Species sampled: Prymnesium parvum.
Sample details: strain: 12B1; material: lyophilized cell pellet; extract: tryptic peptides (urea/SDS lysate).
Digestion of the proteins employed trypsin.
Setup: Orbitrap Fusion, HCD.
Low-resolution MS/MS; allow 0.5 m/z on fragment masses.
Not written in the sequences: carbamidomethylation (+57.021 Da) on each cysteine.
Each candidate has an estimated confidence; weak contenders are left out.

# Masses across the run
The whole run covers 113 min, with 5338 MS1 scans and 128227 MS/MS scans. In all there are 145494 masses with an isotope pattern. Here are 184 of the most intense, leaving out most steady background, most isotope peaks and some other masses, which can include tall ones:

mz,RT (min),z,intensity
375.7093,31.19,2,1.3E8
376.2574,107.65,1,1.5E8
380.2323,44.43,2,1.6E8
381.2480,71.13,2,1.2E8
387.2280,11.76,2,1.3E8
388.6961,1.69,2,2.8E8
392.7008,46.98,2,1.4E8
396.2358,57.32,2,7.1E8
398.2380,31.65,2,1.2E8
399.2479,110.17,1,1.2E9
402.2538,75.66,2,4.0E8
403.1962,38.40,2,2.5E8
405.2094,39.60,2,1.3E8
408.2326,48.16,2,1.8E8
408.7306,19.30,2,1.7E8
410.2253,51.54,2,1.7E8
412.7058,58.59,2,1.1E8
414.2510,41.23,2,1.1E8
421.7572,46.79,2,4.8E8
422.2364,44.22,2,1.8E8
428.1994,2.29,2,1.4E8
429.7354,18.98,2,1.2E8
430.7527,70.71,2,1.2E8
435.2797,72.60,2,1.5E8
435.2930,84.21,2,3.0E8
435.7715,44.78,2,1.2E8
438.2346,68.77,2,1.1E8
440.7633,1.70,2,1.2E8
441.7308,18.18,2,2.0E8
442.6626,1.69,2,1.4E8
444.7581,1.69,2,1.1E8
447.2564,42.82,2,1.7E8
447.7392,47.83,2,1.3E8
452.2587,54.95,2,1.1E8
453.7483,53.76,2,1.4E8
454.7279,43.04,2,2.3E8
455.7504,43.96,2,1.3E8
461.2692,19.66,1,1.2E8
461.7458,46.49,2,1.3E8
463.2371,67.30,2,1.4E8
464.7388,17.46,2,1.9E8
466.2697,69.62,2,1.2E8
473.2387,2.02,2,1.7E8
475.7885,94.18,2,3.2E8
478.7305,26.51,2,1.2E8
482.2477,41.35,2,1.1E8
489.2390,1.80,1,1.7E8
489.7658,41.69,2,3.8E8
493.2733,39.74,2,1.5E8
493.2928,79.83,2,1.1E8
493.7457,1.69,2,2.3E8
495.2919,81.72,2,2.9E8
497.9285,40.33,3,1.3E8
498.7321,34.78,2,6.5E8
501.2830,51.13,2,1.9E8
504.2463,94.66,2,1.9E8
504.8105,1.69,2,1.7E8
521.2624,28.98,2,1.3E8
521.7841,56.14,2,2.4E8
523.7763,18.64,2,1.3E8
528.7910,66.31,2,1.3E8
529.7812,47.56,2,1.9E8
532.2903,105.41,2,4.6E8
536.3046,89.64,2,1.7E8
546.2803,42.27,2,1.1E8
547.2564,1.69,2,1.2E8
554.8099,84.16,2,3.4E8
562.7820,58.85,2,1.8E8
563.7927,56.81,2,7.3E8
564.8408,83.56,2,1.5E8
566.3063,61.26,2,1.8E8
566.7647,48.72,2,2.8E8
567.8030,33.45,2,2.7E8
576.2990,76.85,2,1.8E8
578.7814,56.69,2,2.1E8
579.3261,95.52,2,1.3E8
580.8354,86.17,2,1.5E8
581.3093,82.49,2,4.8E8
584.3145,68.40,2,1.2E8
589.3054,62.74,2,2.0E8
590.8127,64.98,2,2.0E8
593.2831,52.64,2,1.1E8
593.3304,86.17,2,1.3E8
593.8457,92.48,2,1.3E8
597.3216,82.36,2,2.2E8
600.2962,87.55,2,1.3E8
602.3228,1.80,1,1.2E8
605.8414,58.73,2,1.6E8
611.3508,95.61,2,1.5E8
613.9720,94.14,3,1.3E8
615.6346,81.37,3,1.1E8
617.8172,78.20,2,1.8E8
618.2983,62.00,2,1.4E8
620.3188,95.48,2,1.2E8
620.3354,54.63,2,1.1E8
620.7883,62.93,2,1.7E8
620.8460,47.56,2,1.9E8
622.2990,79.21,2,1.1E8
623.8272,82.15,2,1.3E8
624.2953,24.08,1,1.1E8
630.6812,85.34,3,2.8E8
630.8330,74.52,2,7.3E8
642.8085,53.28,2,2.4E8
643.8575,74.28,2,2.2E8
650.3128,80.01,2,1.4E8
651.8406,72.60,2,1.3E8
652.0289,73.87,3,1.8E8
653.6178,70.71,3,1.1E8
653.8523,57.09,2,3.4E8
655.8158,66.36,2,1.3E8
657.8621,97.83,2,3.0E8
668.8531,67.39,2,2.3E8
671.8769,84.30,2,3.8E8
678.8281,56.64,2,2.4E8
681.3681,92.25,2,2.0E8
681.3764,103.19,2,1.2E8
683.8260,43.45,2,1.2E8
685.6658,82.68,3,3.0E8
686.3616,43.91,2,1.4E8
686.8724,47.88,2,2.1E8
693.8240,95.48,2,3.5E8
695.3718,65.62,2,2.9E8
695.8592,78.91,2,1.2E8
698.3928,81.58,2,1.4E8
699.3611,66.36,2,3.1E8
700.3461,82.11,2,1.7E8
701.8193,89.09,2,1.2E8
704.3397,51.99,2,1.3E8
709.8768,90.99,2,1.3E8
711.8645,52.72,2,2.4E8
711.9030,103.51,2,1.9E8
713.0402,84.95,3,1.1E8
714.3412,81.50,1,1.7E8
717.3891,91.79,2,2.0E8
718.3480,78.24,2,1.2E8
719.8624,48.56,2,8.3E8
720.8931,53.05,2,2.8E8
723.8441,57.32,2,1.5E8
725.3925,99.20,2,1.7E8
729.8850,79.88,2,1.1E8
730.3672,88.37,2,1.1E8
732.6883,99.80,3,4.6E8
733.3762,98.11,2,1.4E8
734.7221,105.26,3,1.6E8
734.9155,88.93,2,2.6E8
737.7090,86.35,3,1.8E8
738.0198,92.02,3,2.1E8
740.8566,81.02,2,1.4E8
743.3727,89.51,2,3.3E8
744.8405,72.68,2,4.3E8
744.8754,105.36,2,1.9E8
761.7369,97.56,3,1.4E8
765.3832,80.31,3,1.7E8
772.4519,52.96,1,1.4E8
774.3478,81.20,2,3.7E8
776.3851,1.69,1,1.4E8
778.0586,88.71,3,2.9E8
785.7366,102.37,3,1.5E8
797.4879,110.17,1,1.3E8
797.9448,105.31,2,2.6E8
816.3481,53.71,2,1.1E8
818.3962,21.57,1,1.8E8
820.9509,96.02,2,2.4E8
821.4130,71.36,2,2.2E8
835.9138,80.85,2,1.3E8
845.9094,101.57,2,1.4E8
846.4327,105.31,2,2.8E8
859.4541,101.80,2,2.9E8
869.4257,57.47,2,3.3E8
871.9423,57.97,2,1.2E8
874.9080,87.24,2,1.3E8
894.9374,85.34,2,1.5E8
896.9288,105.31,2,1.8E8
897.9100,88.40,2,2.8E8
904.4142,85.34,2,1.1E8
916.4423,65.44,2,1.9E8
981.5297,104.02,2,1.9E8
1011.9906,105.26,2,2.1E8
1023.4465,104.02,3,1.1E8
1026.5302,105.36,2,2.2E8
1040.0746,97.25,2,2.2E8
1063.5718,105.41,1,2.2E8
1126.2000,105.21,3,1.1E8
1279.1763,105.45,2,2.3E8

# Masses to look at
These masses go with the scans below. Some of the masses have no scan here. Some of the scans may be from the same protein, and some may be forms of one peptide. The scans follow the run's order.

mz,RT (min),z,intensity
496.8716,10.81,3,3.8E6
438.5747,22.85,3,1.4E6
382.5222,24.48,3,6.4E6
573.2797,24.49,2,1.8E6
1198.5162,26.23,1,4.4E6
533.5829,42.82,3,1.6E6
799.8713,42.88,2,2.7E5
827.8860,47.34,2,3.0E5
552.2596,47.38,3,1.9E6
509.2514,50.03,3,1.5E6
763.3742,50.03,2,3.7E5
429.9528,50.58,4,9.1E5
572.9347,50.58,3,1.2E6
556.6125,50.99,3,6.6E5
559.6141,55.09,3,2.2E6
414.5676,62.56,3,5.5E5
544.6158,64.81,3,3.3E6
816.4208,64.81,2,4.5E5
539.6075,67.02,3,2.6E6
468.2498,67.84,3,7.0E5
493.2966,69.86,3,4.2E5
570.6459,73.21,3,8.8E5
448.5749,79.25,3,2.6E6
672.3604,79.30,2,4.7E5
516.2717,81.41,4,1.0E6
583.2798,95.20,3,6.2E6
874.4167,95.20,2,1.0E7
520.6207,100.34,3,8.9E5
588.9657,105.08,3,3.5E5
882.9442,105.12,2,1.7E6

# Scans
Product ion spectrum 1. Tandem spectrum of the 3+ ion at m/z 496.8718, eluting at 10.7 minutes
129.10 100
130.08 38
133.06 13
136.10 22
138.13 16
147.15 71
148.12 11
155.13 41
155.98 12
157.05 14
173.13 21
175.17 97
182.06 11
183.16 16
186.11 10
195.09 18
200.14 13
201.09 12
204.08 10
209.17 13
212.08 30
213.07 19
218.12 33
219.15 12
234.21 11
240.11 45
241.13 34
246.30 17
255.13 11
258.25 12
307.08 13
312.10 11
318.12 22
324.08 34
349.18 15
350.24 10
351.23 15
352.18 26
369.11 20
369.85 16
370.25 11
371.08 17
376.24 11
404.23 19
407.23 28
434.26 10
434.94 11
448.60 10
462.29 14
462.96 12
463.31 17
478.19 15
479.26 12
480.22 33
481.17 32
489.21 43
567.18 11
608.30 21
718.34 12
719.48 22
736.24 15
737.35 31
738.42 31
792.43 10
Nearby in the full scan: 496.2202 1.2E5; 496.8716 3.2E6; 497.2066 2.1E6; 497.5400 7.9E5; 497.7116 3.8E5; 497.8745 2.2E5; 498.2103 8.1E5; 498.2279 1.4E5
Call: none found

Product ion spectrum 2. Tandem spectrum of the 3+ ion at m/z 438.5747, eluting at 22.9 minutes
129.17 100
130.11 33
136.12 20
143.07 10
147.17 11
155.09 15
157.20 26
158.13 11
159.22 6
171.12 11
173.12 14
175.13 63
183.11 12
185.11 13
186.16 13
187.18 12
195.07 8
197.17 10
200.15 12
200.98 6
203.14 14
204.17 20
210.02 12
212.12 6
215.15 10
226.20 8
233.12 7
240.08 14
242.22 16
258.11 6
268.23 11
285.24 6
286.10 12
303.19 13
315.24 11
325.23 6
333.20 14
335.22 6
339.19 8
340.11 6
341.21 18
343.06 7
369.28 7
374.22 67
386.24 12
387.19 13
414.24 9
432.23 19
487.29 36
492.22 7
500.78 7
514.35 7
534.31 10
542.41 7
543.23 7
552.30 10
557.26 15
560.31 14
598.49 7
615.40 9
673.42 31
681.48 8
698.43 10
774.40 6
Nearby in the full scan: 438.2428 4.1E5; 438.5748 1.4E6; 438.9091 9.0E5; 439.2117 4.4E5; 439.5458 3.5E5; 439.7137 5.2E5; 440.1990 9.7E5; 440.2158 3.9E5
Call: EAIKQEQIAQR [very strong]
Source protein: RIB43A-like with coiled-coils protein 2 (AB1Y20_023258, A0AB34JCN4)
Peak identities:
173.12: a2
175.13: y1
183.11: b2-H2O
285.24: y2-H2O
303.19: y2
374.22: y3
414.24: b7++ or a4
487.29: y4
500.78: y8++
557.26: y9++
615.40: y5

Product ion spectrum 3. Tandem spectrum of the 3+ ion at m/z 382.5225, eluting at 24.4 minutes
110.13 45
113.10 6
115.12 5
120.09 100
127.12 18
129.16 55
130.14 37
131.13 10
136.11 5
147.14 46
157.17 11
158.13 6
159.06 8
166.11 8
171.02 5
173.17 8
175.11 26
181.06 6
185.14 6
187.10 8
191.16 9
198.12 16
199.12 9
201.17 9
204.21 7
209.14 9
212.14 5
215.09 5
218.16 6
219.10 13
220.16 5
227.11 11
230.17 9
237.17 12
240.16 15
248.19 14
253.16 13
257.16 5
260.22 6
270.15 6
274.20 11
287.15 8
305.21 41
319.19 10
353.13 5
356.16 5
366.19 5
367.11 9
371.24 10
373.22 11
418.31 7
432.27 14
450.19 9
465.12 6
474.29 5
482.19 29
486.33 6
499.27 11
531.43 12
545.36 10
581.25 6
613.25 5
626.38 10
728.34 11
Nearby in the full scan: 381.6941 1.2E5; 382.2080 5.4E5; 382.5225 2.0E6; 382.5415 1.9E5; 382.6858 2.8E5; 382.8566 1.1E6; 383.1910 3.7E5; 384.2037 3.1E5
Call: FVHDNDLGTK [very strong]
Source protein: F5/8 type C domain-containing protein (AB1Y20_019181, A0AB34JTA6)
Peak identities:
110.13: imm H
120.09: imm F
129.16: y1-H2O
147.14: y1
219.10: a2
230.17: y2-H2O or b2-NH3
248.19: y2
287.15: y3-H2O
305.21: y3
366.19: b3-H2O
418.31: y4
450.19: y8++ or b8++
499.27: b4
613.25: b5
728.34: b6

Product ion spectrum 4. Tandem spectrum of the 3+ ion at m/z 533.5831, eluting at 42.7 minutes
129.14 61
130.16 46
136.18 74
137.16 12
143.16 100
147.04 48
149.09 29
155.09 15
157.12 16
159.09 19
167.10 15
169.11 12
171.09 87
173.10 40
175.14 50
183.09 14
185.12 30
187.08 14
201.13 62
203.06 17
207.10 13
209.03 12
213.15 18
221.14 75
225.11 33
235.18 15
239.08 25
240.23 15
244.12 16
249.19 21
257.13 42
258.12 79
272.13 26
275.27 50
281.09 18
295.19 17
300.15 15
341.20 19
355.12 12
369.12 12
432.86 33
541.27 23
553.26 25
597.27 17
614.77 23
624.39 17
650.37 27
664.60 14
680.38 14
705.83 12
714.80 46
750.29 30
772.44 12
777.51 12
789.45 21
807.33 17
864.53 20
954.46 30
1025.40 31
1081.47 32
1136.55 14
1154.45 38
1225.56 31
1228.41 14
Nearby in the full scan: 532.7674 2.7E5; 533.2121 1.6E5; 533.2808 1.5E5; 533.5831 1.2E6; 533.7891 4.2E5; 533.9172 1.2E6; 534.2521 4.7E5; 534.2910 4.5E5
Call: VAEAFGEDRYADQK [very strong]
Source protein: J domain-containing protein (AB1Y20_019607, A0AB34JWD4)
Peak identities:
129.14: y1-H2O
136.18: imm Y
143.16: a2
147.04: y1
171.09: b2
257.13: y2-H2O
272.13: a3
275.27: y2
300.15: b3
541.27: y9++
614.77: y10++
624.39: y5
650.37: y11++
705.83: y12-H2O++
714.80: y12++
750.29: y13++
1081.47: y9
1228.41: y10

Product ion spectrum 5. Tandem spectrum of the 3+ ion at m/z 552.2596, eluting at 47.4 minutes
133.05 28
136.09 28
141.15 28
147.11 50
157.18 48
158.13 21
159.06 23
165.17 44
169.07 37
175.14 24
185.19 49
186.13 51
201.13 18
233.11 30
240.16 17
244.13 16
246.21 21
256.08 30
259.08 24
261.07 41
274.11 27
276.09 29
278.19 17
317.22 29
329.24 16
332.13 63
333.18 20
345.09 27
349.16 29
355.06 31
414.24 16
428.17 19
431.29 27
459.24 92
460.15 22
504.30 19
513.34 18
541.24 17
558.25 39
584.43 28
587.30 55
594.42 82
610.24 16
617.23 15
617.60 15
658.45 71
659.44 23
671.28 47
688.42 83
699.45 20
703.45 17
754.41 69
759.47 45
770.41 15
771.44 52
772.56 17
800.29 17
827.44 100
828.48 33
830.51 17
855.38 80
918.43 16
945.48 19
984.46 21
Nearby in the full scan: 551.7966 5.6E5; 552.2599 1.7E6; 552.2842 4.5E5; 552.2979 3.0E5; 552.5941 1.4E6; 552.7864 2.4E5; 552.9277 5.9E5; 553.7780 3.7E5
Call: ANEKDIETCYNAVK [very strong]
Source protein: 2-isopropylmalate synthase (AB1Y20_001976, A0AB34J9P6)
Peak identities:
136.09: imm Y
147.11: y1
169.07: b2-NH3
186.13: b2
246.21: y2
317.22: y3
414.24: y4-NH3
428.17: y7++
431.29: y4
541.24: b5-NH3
558.25: b5
594.42: y5
671.28: b6 or y11++
754.41: y6
800.29: b7
855.38: y7
984.46: y8

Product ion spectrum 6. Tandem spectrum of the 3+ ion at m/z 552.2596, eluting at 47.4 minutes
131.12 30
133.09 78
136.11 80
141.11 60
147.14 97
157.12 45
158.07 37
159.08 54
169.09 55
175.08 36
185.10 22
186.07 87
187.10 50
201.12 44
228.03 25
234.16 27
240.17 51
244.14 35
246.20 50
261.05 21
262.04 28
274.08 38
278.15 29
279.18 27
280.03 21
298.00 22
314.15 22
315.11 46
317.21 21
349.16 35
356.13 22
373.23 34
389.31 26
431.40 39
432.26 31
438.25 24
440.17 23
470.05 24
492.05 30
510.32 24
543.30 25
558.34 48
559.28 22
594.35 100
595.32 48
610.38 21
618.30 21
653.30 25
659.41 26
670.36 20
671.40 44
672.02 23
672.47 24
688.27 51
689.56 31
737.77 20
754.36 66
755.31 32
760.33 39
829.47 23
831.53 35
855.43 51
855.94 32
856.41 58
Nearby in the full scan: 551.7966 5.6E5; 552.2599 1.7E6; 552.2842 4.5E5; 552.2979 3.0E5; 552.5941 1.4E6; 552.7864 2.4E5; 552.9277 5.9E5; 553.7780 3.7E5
Same precursor as scan 5 and at about the same time. Shared peaks include scan 5's b5, y1, y2, y3, y4, y5, y6 and y7.
Call: ANEKDIETCYNAVK [very strong]
Source protein: 2-isopropylmalate synthase (AB1Y20_001976, A0AB34J9P6)
Peak identities:
136.11: imm Y
147.14: y1
186.07: b2
246.20: y2
315.11: b3
317.21: y3
431.40: y4
558.34: b5
559.28: b5 M+1
594.35: y5
595.32: y5 M+1
653.30: b6-H2O
671.40: b6
754.36: y6
755.31: y6 M+1
855.43: y7

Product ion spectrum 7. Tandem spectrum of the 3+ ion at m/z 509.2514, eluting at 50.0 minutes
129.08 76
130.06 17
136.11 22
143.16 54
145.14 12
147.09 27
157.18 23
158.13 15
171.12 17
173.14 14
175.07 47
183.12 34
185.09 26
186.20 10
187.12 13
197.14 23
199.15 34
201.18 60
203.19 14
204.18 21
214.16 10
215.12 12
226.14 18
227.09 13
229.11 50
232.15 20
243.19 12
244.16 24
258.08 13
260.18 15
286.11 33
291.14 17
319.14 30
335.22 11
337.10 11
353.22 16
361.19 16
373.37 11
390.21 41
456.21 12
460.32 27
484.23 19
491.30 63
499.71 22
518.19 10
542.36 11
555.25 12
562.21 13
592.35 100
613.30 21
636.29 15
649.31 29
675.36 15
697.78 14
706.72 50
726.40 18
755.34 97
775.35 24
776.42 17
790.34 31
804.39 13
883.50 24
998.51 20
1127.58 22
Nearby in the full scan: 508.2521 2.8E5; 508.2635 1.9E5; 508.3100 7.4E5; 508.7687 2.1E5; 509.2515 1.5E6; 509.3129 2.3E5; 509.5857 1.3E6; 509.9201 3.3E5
Call: LDGIEDKYTTASGR [very strong]
Source protein: Aminopeptidase N (AB1Y20_008908, A0AB34K2L6)
Peak identities:
136.11: imm Y
175.07: y1
201.18: a2
214.16: y2-H2O
215.12: y2-NH3
229.11: b2
232.15: y2
258.08: a3
286.11: b3
319.14: y3
390.21: y4
491.30: y5
499.71: y9++
518.19: b9++
592.35: y6
649.31: y12++
706.72: y13++
755.34: y7
883.50: y8
998.51: y9
1127.58: y10

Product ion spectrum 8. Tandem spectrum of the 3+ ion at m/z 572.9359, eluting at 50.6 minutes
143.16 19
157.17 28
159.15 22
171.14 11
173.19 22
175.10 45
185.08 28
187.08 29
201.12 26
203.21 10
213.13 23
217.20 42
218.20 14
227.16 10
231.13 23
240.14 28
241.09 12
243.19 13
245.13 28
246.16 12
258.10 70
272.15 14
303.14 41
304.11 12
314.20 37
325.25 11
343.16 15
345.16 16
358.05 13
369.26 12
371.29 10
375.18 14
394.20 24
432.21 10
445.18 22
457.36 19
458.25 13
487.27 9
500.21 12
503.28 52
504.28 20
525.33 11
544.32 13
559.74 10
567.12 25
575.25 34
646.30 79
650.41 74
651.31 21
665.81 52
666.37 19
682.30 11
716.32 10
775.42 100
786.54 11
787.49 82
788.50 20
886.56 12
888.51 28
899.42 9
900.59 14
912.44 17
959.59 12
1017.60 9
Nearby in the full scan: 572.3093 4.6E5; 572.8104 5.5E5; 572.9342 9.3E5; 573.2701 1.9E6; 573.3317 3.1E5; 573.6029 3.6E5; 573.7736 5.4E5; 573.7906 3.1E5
Call: EEKPDTMVHFAEQR [very strong]
Source protein: NAD-dependent epimerase/dehydratase domain-containing protein (AB1Y20_016626, A0AB34ID10)
Peak identities:
157.17: y1-H2O
175.10: y1
231.13: a2
303.14: y2
369.26: b3-H2O
432.21: y3
503.28: y4
504.28: y4 M+1
559.74: y9++
567.12: parent-H2O+++
650.41: y5
651.31: y5 M+1
665.81: y11++
682.30: b6-H2O
787.49: y6
788.50: y6 M+1
886.56: y7
1017.60: y8

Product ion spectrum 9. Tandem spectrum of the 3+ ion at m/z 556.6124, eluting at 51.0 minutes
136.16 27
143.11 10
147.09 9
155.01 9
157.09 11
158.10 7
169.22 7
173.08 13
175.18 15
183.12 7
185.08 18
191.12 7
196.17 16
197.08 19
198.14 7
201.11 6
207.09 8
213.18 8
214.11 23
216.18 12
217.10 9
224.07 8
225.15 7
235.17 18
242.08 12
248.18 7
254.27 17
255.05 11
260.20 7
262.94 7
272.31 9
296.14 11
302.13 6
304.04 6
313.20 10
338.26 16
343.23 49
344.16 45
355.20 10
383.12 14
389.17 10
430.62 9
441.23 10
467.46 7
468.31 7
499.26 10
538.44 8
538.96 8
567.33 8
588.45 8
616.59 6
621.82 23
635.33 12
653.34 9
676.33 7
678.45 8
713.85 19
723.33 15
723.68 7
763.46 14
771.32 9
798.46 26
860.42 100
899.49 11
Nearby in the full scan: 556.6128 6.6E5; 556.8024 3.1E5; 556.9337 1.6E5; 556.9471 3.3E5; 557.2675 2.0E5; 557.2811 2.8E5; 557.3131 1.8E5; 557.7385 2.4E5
Call: QLALSSAHPSGDDTLR [very strong]
Source protein: PA domain-containing protein (AB1Y20_007397, A0AB34IUV5)
Peak identities:
157.09: y1-H2O or b3++
175.18: y1
224.07: b2-H2O
242.08: b2
296.14: b3-NH3
313.20: b3
389.17: y3
430.62: y8++
499.26: y9++
621.82: y12++
653.34: b7-H2O
676.33: y6
678.45: y13++
713.85: y14++
763.46: y7
860.42: y8

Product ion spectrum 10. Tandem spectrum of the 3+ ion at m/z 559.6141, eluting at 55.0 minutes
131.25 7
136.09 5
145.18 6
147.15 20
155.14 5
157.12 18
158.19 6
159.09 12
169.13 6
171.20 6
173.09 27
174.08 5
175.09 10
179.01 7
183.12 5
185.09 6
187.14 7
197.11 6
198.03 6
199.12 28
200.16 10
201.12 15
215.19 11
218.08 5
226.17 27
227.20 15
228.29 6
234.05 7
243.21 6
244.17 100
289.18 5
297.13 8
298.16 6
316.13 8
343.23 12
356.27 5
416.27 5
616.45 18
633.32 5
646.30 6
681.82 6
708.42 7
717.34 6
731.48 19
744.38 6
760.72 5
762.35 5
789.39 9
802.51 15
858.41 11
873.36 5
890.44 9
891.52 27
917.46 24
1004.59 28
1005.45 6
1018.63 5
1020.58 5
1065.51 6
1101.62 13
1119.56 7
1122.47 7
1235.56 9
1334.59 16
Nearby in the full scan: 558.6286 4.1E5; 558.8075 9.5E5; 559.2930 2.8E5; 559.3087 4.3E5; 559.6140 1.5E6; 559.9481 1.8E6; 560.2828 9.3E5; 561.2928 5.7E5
Call: VGSANFGSSHNYIVPK [very strong]
Source protein: PSP proline-rich domain-containing protein (AB1Y20_021973, A0AB34JI11)
Peak identities:
136.09: imm Y
147.15: y1
157.12: b2
215.19: b5++
226.17: b3-H2O or y2-H2O
244.17: y2 or b3
297.13: b4-H2O
343.23: y3
633.32: b7
681.82: y12++
789.39: y15++ or b9-H2O
1101.62: y10
1334.59: b13

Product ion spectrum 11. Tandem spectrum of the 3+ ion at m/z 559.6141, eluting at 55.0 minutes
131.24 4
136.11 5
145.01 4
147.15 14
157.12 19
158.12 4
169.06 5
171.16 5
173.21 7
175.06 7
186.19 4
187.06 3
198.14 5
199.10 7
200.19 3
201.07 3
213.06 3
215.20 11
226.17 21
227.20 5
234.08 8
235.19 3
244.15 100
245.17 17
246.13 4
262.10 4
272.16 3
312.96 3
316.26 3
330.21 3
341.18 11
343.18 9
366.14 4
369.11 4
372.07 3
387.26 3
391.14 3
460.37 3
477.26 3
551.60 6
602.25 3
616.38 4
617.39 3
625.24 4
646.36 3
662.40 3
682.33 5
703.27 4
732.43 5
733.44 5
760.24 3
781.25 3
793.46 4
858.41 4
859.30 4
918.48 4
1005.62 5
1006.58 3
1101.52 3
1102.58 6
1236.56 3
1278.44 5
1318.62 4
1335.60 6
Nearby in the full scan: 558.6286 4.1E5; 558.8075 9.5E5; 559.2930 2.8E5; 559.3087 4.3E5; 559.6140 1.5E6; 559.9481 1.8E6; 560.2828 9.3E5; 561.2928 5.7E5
Same precursor as scan 10 and at about the same time. The peaks in common include that scan's b2, b5++, y1, y3 and y10.
Call: VGSANFGSSHNYIVPK [very strong]
Source protein: PSP proline-rich domain-containing protein (AB1Y20_021973, A0AB34JI11)
Peak identities:
136.11: imm Y
147.15: y1
157.12: b2
215.20: b5++
226.17: b3-H2O or y2-H2O
244.15: y2 or b3
343.18: y3
733.44: y6
1101.52: y10

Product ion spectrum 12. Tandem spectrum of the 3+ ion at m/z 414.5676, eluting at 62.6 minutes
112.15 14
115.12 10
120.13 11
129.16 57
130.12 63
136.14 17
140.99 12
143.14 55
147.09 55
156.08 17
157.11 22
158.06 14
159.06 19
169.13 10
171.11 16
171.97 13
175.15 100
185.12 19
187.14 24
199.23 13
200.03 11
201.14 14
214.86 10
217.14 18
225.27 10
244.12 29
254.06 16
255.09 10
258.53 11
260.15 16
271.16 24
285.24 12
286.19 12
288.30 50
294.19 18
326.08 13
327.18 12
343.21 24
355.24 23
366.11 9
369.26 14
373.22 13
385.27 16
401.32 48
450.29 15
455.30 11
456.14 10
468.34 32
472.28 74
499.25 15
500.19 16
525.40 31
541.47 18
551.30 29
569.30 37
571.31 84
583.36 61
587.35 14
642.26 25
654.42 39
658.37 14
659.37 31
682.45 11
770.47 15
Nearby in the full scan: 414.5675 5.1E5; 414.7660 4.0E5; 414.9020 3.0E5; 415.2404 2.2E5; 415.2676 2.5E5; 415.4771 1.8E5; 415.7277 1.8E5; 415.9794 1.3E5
Call: ADRIDAQALLR [very strong]
Source protein: Calmodulin (AB1Y20_003892, A0AB34J7Z0)
Peak identities:
157.11: y1-H2O
159.06: a2
169.13: b2-H2O
175.15: y1
187.14: b2
271.16: y2-NH3
286.19: b5++
288.30: y2
343.21: b3
401.32: y3
450.29: y8++
455.30: y4-NH3
472.28: y4
525.40: b10-H2O++
571.31: b5
642.26: b6
770.47: b7

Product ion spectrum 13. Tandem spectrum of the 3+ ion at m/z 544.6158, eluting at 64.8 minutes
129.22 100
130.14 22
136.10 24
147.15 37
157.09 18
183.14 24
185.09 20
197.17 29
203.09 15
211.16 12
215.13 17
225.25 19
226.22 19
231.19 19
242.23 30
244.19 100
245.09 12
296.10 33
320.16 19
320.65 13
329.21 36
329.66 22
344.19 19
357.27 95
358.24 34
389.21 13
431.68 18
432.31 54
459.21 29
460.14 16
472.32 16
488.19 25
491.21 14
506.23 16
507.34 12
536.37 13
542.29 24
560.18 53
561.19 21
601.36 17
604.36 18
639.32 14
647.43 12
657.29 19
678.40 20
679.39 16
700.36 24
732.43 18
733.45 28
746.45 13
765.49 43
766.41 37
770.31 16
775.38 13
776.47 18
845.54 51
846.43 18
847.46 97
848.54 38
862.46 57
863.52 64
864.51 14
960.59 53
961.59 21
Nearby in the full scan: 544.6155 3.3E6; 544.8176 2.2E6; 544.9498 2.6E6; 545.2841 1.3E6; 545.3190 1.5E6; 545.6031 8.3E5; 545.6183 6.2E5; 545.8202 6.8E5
Call: TGHYTPIPSGYTPLK [very strong]
Source protein: Uncharacterized protein (AB1Y20_015539, A0AB34K166)
Peak identities:
136.10: imm Y
147.15: y1
242.23: y2-H2O
296.10: b3
329.21: b6++
357.27: y3
358.24: y3 M+1
431.68: y8++
459.21: b4
488.19: y9++
506.23: b10++
542.29: b5-H2O
560.18: b5
561.19: b5 M+1
604.36: y5-NH3
639.32: b6-H2O
657.29: b6
678.40: y6
765.49: y7
770.31: b7
862.46: y8

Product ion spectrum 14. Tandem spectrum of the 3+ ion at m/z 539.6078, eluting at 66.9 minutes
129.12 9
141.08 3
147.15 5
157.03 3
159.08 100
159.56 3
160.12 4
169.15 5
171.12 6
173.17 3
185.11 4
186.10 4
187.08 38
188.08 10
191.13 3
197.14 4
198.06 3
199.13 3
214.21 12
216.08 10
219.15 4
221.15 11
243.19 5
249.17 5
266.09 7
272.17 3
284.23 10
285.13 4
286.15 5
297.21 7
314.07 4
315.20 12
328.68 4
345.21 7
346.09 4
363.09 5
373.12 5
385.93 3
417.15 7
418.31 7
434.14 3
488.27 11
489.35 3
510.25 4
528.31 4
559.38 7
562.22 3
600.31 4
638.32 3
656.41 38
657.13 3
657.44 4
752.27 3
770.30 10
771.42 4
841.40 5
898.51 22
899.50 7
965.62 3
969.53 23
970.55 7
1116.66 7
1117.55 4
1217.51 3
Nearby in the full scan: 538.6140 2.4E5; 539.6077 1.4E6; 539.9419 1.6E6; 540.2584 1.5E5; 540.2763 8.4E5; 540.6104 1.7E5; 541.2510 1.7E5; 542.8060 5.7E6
Call: SVVNTFAGANPAGFHK [very strong]
Source protein: Aminopeptidase N (AB1Y20_008908, A0AB34K2L6)
Peak identities:
129.12: y1-H2O
147.15: y1
159.08: a2
169.15: b2-H2O
187.08: b2
216.08: y3++
284.23: y2
286.15: b3
328.68: y6++
488.27: y4
489.35: y4 M+1
559.38: y5
656.41: y6
770.30: y7
771.42: y7 M+1
841.40: y8
898.51: y9
899.50: y9 M+1
969.53: y10
970.55: y10 M+1
1116.66: y11
1117.55: y11 M+1

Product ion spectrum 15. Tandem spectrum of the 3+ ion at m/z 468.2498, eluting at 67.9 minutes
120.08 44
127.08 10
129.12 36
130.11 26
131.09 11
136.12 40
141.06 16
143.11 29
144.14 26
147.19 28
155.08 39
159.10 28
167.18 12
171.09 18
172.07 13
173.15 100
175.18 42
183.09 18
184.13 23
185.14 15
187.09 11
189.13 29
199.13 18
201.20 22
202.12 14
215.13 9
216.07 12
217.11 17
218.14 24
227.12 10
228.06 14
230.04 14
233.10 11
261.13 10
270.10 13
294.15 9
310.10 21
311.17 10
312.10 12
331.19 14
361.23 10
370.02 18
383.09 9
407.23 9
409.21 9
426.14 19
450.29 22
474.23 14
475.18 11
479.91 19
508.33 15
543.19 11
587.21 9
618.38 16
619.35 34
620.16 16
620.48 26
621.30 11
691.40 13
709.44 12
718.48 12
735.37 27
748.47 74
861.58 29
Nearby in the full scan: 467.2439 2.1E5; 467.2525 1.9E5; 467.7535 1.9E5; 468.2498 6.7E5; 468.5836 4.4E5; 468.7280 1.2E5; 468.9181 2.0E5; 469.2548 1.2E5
Call: NDGTGPLGAGIFKR [very strong]
Source protein: Uncharacterized protein (AB1Y20_011128, A0AB34IKY5)
Peak identities:
120.08: imm F
175.18: y1
230.04: b2
270.10: b3-NH3
450.29: y3
479.91: y9++
508.33: y10++
691.40: y6
748.47: y7
861.58: y8

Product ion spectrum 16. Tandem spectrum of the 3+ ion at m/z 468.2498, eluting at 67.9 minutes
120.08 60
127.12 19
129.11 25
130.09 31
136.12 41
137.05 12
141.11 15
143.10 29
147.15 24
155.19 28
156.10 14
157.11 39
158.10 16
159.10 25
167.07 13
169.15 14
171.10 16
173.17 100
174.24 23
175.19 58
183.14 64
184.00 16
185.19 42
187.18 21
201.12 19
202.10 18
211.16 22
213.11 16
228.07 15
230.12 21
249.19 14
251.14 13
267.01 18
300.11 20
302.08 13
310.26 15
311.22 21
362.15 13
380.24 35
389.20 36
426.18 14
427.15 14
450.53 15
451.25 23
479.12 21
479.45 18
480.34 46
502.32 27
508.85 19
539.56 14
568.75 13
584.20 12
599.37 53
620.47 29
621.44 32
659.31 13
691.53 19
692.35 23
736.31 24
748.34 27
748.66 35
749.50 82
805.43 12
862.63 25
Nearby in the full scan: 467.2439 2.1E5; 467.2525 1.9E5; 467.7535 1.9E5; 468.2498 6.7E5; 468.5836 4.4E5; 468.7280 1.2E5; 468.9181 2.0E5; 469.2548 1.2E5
Same precursor as scan 15 and at about the same time. The peaks in common include that scan's b2, y1, y3, y6 and y7.
Call: NDGTGPLGAGIFKR [very strong]
Source protein: Uncharacterized protein (AB1Y20_011128, A0AB34IKY5)
Peak identities:
120.08: imm F
157.11: y1-H2O
175.19: y1
213.11: b2-NH3
230.12: b2
450.53: y3
620.47: y5
691.53: y6
748.66: y7

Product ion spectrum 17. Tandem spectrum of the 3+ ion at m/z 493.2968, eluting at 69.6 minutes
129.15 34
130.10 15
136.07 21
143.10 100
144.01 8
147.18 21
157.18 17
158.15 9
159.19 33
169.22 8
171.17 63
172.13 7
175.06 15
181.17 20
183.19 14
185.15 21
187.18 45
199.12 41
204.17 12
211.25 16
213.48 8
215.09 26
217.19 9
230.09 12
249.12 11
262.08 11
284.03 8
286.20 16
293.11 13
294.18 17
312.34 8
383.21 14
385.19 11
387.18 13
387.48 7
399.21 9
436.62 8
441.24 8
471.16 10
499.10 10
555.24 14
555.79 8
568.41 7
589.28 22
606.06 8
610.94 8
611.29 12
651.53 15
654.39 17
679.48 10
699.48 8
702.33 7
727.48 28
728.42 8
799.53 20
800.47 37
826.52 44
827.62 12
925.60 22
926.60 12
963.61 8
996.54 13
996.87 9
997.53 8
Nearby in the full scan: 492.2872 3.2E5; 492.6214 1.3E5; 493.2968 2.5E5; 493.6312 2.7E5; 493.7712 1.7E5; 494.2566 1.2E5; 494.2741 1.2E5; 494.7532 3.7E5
Call: GLPTIAVVGRPNVGK [very strong]
Source protein: GTPase Der (AB1Y20_018998, A0AB34JQ18)
Peak identities:
129.15: y1-H2O
143.10: a2
147.18: y1
171.17: b2
187.18: y2-NH3
204.17: y2
286.20: y3-NH3
499.10: y10++
555.24: y11++
606.06: y12++
654.39: y13++
727.48: y7
728.42: y7 M+1
826.52: y8
827.62: y8 M+1
925.60: y9
926.60: y9 M+1
996.54: y10

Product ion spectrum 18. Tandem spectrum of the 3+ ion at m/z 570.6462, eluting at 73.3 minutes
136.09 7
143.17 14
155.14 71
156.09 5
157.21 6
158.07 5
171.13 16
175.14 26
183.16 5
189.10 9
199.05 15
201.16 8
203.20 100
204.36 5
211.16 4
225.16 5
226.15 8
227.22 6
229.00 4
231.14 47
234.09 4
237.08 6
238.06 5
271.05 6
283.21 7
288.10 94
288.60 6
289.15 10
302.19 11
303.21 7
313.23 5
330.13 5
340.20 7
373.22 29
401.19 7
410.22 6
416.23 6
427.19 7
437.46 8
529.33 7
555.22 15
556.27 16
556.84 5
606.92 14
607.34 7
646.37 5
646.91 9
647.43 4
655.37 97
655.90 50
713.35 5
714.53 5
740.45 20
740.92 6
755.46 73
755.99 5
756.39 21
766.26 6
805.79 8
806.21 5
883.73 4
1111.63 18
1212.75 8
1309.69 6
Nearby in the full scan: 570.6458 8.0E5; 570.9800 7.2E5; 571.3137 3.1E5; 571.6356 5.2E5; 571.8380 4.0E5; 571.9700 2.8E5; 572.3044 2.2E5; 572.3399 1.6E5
Call: VMGLPTGGNKPELLQR [very strong]
Source protein: ribonuclease H (AB1Y20_023563, A0AB34JGM7)
Peak identities:
157.21: y1-H2O
175.14: y1
201.16: b4++
203.20: a2
231.14: b2
288.10: b3
373.22: a4
401.19: b4
416.23: y3
529.33: y4
556.27: y10++
606.92: y11++
646.37: y12-H2O++
655.37: y12++
713.35: b8
740.45: y14++
755.46: y6
806.21: y15++
1111.63: y10
1212.75: y11
1309.69: y12

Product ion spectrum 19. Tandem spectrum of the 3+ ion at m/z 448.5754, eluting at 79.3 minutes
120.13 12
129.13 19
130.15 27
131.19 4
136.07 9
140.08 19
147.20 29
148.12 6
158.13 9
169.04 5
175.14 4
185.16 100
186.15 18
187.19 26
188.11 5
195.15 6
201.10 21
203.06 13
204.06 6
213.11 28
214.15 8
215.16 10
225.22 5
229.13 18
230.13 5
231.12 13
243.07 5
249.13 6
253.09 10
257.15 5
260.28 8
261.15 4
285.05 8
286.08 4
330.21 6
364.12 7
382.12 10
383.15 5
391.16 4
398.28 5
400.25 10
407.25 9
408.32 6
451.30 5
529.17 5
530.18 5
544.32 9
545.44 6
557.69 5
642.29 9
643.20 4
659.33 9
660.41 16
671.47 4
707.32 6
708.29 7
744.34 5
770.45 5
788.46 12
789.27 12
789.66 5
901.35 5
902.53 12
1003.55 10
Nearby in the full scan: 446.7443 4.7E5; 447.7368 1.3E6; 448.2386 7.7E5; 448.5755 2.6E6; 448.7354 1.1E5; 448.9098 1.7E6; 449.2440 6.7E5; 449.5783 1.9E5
Call: LVETLEDHFLK [very strong]
Source protein: Calmodulin (AB1Y20_003892, A0AB34J7Z0)
Peak identities:
120.13: imm F
129.13: y1-H2O
147.20: y1
185.16: a2
195.15: b2-H2O
213.11: b2
260.28: y2
330.21: y5++
407.25: y3
451.30: y7++
544.32: y4
642.29: y5-NH3
643.20: y5-NH3 M+1
659.33: y5
788.46: y6

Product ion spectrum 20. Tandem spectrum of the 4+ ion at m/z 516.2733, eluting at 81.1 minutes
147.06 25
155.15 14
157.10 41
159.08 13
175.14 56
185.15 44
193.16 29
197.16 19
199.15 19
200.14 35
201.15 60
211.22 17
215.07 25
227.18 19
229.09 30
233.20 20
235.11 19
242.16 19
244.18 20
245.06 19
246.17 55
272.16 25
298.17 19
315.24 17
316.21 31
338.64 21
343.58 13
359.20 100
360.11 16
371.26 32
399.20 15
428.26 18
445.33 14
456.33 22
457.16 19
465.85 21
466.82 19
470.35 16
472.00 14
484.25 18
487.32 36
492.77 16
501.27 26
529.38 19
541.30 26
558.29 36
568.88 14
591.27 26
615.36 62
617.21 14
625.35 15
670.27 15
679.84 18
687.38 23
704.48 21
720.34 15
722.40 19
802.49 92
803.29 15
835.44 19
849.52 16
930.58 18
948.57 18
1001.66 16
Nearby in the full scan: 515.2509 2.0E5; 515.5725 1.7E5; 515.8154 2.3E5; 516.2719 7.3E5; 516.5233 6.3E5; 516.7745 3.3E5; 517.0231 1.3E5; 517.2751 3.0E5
Call: LKELGYEDIAKDEAQLAR [very strong]
Source protein: 2-isopropylmalate synthase (AB1Y20_001976, A0AB34J9P6)
Peak identities:
157.10: y1-H2O
175.14: y1
242.16: b2
244.18: y4++
246.17: y2
359.20: y3
360.11: y3 M+1
371.26: b3
456.33: a4
465.85: y8++ or b8-H2O++
484.25: b4
487.32: y4
501.27: y9++
541.30: b5
558.29: y5 or y10++
615.36: y11++
687.38: y6
704.48: b6
802.49: y7
930.58: y8
948.57: b8
1001.66: y9

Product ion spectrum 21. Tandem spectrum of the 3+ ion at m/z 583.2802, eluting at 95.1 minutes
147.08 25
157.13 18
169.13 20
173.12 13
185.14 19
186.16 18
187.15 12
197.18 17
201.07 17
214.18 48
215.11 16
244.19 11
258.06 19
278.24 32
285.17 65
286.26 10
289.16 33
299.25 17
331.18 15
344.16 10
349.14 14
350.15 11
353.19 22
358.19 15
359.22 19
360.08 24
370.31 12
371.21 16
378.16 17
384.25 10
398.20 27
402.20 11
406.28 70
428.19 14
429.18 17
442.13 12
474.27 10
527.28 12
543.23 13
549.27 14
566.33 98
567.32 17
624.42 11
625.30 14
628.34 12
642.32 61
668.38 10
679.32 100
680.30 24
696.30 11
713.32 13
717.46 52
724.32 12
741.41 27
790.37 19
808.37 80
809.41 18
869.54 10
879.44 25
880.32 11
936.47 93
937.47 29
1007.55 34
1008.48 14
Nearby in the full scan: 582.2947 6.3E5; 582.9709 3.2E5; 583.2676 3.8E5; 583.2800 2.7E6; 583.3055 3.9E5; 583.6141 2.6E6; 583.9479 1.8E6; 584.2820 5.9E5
Call: VNAIEDVAGAELCGAMK [very strong]
Source protein: Glycerol-3-phosphate dehydrogenase [NAD(+)] (AB1Y20_003478, A0AB34JF36)
Peak identities:
147.08: y1
214.18: b2
278.24: y2
285.17: b3
331.18: y3-H2O
349.14: y3
370.31: a4
406.28: y4
527.28: b5
549.27: y5-NH3
566.33: y5
567.32: y5 M+1
625.30: b6-NH3
642.32: b6
679.32: y6
680.30: y6 M+1
741.41: b7
790.37: y7-H2O
808.37: y7
809.41: y7 M+1
869.54: b9
879.44: y8
880.32: y8 M+1
936.47: y9
937.47: y9 M+1
1007.55: y10
1008.48: y10 M+1

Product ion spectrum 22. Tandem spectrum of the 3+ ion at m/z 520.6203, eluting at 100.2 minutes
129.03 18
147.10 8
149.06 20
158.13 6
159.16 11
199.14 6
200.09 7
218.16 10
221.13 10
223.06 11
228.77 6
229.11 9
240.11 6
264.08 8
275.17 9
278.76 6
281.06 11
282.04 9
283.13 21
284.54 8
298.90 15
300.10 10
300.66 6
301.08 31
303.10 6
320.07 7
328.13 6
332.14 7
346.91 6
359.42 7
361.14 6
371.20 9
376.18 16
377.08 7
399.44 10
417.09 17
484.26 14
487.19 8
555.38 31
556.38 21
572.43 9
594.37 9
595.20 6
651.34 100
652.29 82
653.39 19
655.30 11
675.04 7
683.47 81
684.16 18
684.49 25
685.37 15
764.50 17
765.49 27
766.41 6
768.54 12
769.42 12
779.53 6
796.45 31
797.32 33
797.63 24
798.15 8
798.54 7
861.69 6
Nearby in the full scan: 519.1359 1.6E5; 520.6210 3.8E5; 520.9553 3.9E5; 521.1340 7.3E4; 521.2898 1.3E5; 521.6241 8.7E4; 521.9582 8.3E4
Call: VRDLAQLIGSMTGAK [very strong]
Source protein: NAD-dependent epimerase/dehydratase domain-containing protein (AB1Y20_016626, A0AB34ID10)
Peak identities:
147.10: y1
200.09: y2-H2O
218.16: y2
275.17: y3
371.20: b3
376.18: y4
484.26: b4
555.38: b5
594.37: y6
651.34: y7
683.47: b6
764.50: y8
796.45: b7

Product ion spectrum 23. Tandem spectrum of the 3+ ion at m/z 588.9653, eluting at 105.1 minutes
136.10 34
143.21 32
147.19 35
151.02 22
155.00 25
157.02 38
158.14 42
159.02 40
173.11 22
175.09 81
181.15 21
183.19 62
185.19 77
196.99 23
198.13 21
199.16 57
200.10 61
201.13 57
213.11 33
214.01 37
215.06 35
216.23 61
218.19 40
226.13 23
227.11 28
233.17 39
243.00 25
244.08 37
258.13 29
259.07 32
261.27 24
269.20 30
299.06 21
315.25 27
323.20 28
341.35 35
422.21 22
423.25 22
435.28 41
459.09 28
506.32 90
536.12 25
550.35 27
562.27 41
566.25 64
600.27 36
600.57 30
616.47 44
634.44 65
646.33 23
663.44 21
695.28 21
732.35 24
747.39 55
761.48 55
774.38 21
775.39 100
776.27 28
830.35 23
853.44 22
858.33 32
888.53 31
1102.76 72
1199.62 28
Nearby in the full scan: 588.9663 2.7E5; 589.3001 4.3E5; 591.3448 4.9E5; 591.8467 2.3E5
Call: NEPPAGPPEEIQALFR [very strong]
Source protein: J domain-containing protein (AB1Y20_019607, A0AB34JWD4)
Peak identities:
175.09: y1
218.19: y3++
226.13: b2-H2O
227.11: b2-NH3
244.08: b2
435.28: y3
506.32: y4
566.25: b6 or b11++
600.27: y10++
634.44: y5
646.33: b7-NH3
663.44: b7
747.39: y6
761.48: y14++
1199.62: y10

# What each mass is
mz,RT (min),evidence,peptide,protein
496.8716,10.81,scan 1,unknown,-
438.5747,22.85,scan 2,EAIKQEQIAQR,RIB43A-like with coiled-coils protein 2 (A0AB34JCN4)
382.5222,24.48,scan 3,FVHDNDLGTK,F5/8 type C domain-containing protein (A0AB34JTA6)
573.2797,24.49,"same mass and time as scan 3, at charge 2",FVHDNDLGTK,F5/8 type C domain-containing protein (A0AB34JTA6)
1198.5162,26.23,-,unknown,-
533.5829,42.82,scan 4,VAEAFGEDRYADQK,J domain-containing protein (A0AB34JWD4)
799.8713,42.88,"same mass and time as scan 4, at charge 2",VAEAFGEDRYADQK,J domain-containing protein (A0AB34JWD4)
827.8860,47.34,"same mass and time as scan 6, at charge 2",ANEKDIETCYNAVK,2-isopropylmalate synthase (A0AB34J9P6)
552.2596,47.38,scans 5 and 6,ANEKDIETCYNAVK,2-isopropylmalate synthase (A0AB34J9P6)
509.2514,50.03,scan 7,LDGIEDKYTTASGR,Aminopeptidase N (A0AB34K2L6)
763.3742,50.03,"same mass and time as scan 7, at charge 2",LDGIEDKYTTASGR,Aminopeptidase N (A0AB34K2L6)
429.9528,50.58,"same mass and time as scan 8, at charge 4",EEKPDTMVHFAEQR,NAD-dependent epimerase/dehydratase domain-containing protein (A0AB34ID10)
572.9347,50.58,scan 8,EEKPDTMVHFAEQR,NAD-dependent epimerase/dehydratase domain-containing protein (A0AB34ID10)
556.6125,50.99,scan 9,QLALSSAHPSGDDTLR,PA domain-containing protein (A0AB34IUV5)
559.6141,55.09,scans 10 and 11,VGSANFGSSHNYIVPK,PSP proline-rich domain-containing protein (A0AB34JI11)
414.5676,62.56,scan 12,ADRIDAQALLR,Calmodulin (A0AB34J7Z0)
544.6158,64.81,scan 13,TGHYTPIPSGYTPLK,Uncharacterized protein (A0AB34K166)
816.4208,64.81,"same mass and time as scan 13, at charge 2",TGHYTPIPSGYTPLK,Uncharacterized protein (A0AB34K166)
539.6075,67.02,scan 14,SVVNTFAGANPAGFHK,Aminopeptidase N (A0AB34K2L6)
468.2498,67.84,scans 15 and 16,NDGTGPLGAGIFKR,Uncharacterized protein (A0AB34IKY5)
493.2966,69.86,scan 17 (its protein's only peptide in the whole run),GLPTIAVVGRPNVGK,GTPase Der (A0AB34JQ18) (rests on one peptide)
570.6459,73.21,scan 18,VMGLPTGGNKPELLQR,ribonuclease H (A0AB34JGM7)
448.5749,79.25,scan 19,LVETLEDHFLK,Calmodulin (A0AB34J7Z0)
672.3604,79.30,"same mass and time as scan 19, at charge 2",LVETLEDHFLK,Calmodulin (A0AB34J7Z0)
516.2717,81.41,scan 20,LKELGYEDIAKDEAQLAR,2-isopropylmalate synthase (A0AB34J9P6)
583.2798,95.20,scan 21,VNAIEDVAGAELCGAMK,Glycerol-3-phosphate dehydrogenase [NAD(+)] (A0AB34JF36)
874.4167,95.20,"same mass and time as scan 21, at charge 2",VNAIEDVAGAELCGAMK,Glycerol-3-phosphate dehydrogenase [NAD(+)] (A0AB34JF36)
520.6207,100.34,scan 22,VRDLAQLIGSMTGAK,NAD-dependent epimerase/dehydratase domain-containing protein (A0AB34ID10)
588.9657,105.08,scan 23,NEPPAGPPEEIQALFR,J domain-containing protein (A0AB34JWD4)
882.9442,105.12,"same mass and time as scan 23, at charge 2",NEPPAGPPEEIQALFR,J domain-containing protein (A0AB34JWD4)

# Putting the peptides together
- Scans 4 and 23: 2 peptides of J domain-containing protein (AB1Y20_019607, A0AB34JWD4). These scans cover residues 60-75 and 131-144 of its 280 residues.
- Scans 5, 6 and 20: 2 peptides of 2-isopropylmalate synthase (AB1Y20_001976, A0AB34J9P6). These scans cover residues 607-620 and 877-894 of its 1088 residues.
- Scans 7 and 14: 2 peptides of Aminopeptidase N (AB1Y20_008908, A0AB34K2L6). These scans cover residues 233-246 and 822-837 of its 908 residues.
- Scans 8 and 22: 2 peptides of NAD-dependent epimerase/dehydratase domain-containing protein (AB1Y20_016626, A0AB34ID10). These scans cover residues 138-151 and 354-368 of its 454 residues.
- Scans 12 and 19: 2 peptides of Calmodulin (AB1Y20_003892, A0AB34J7Z0). These scans cover residues 214-224 and 325-335 of its 548 residues.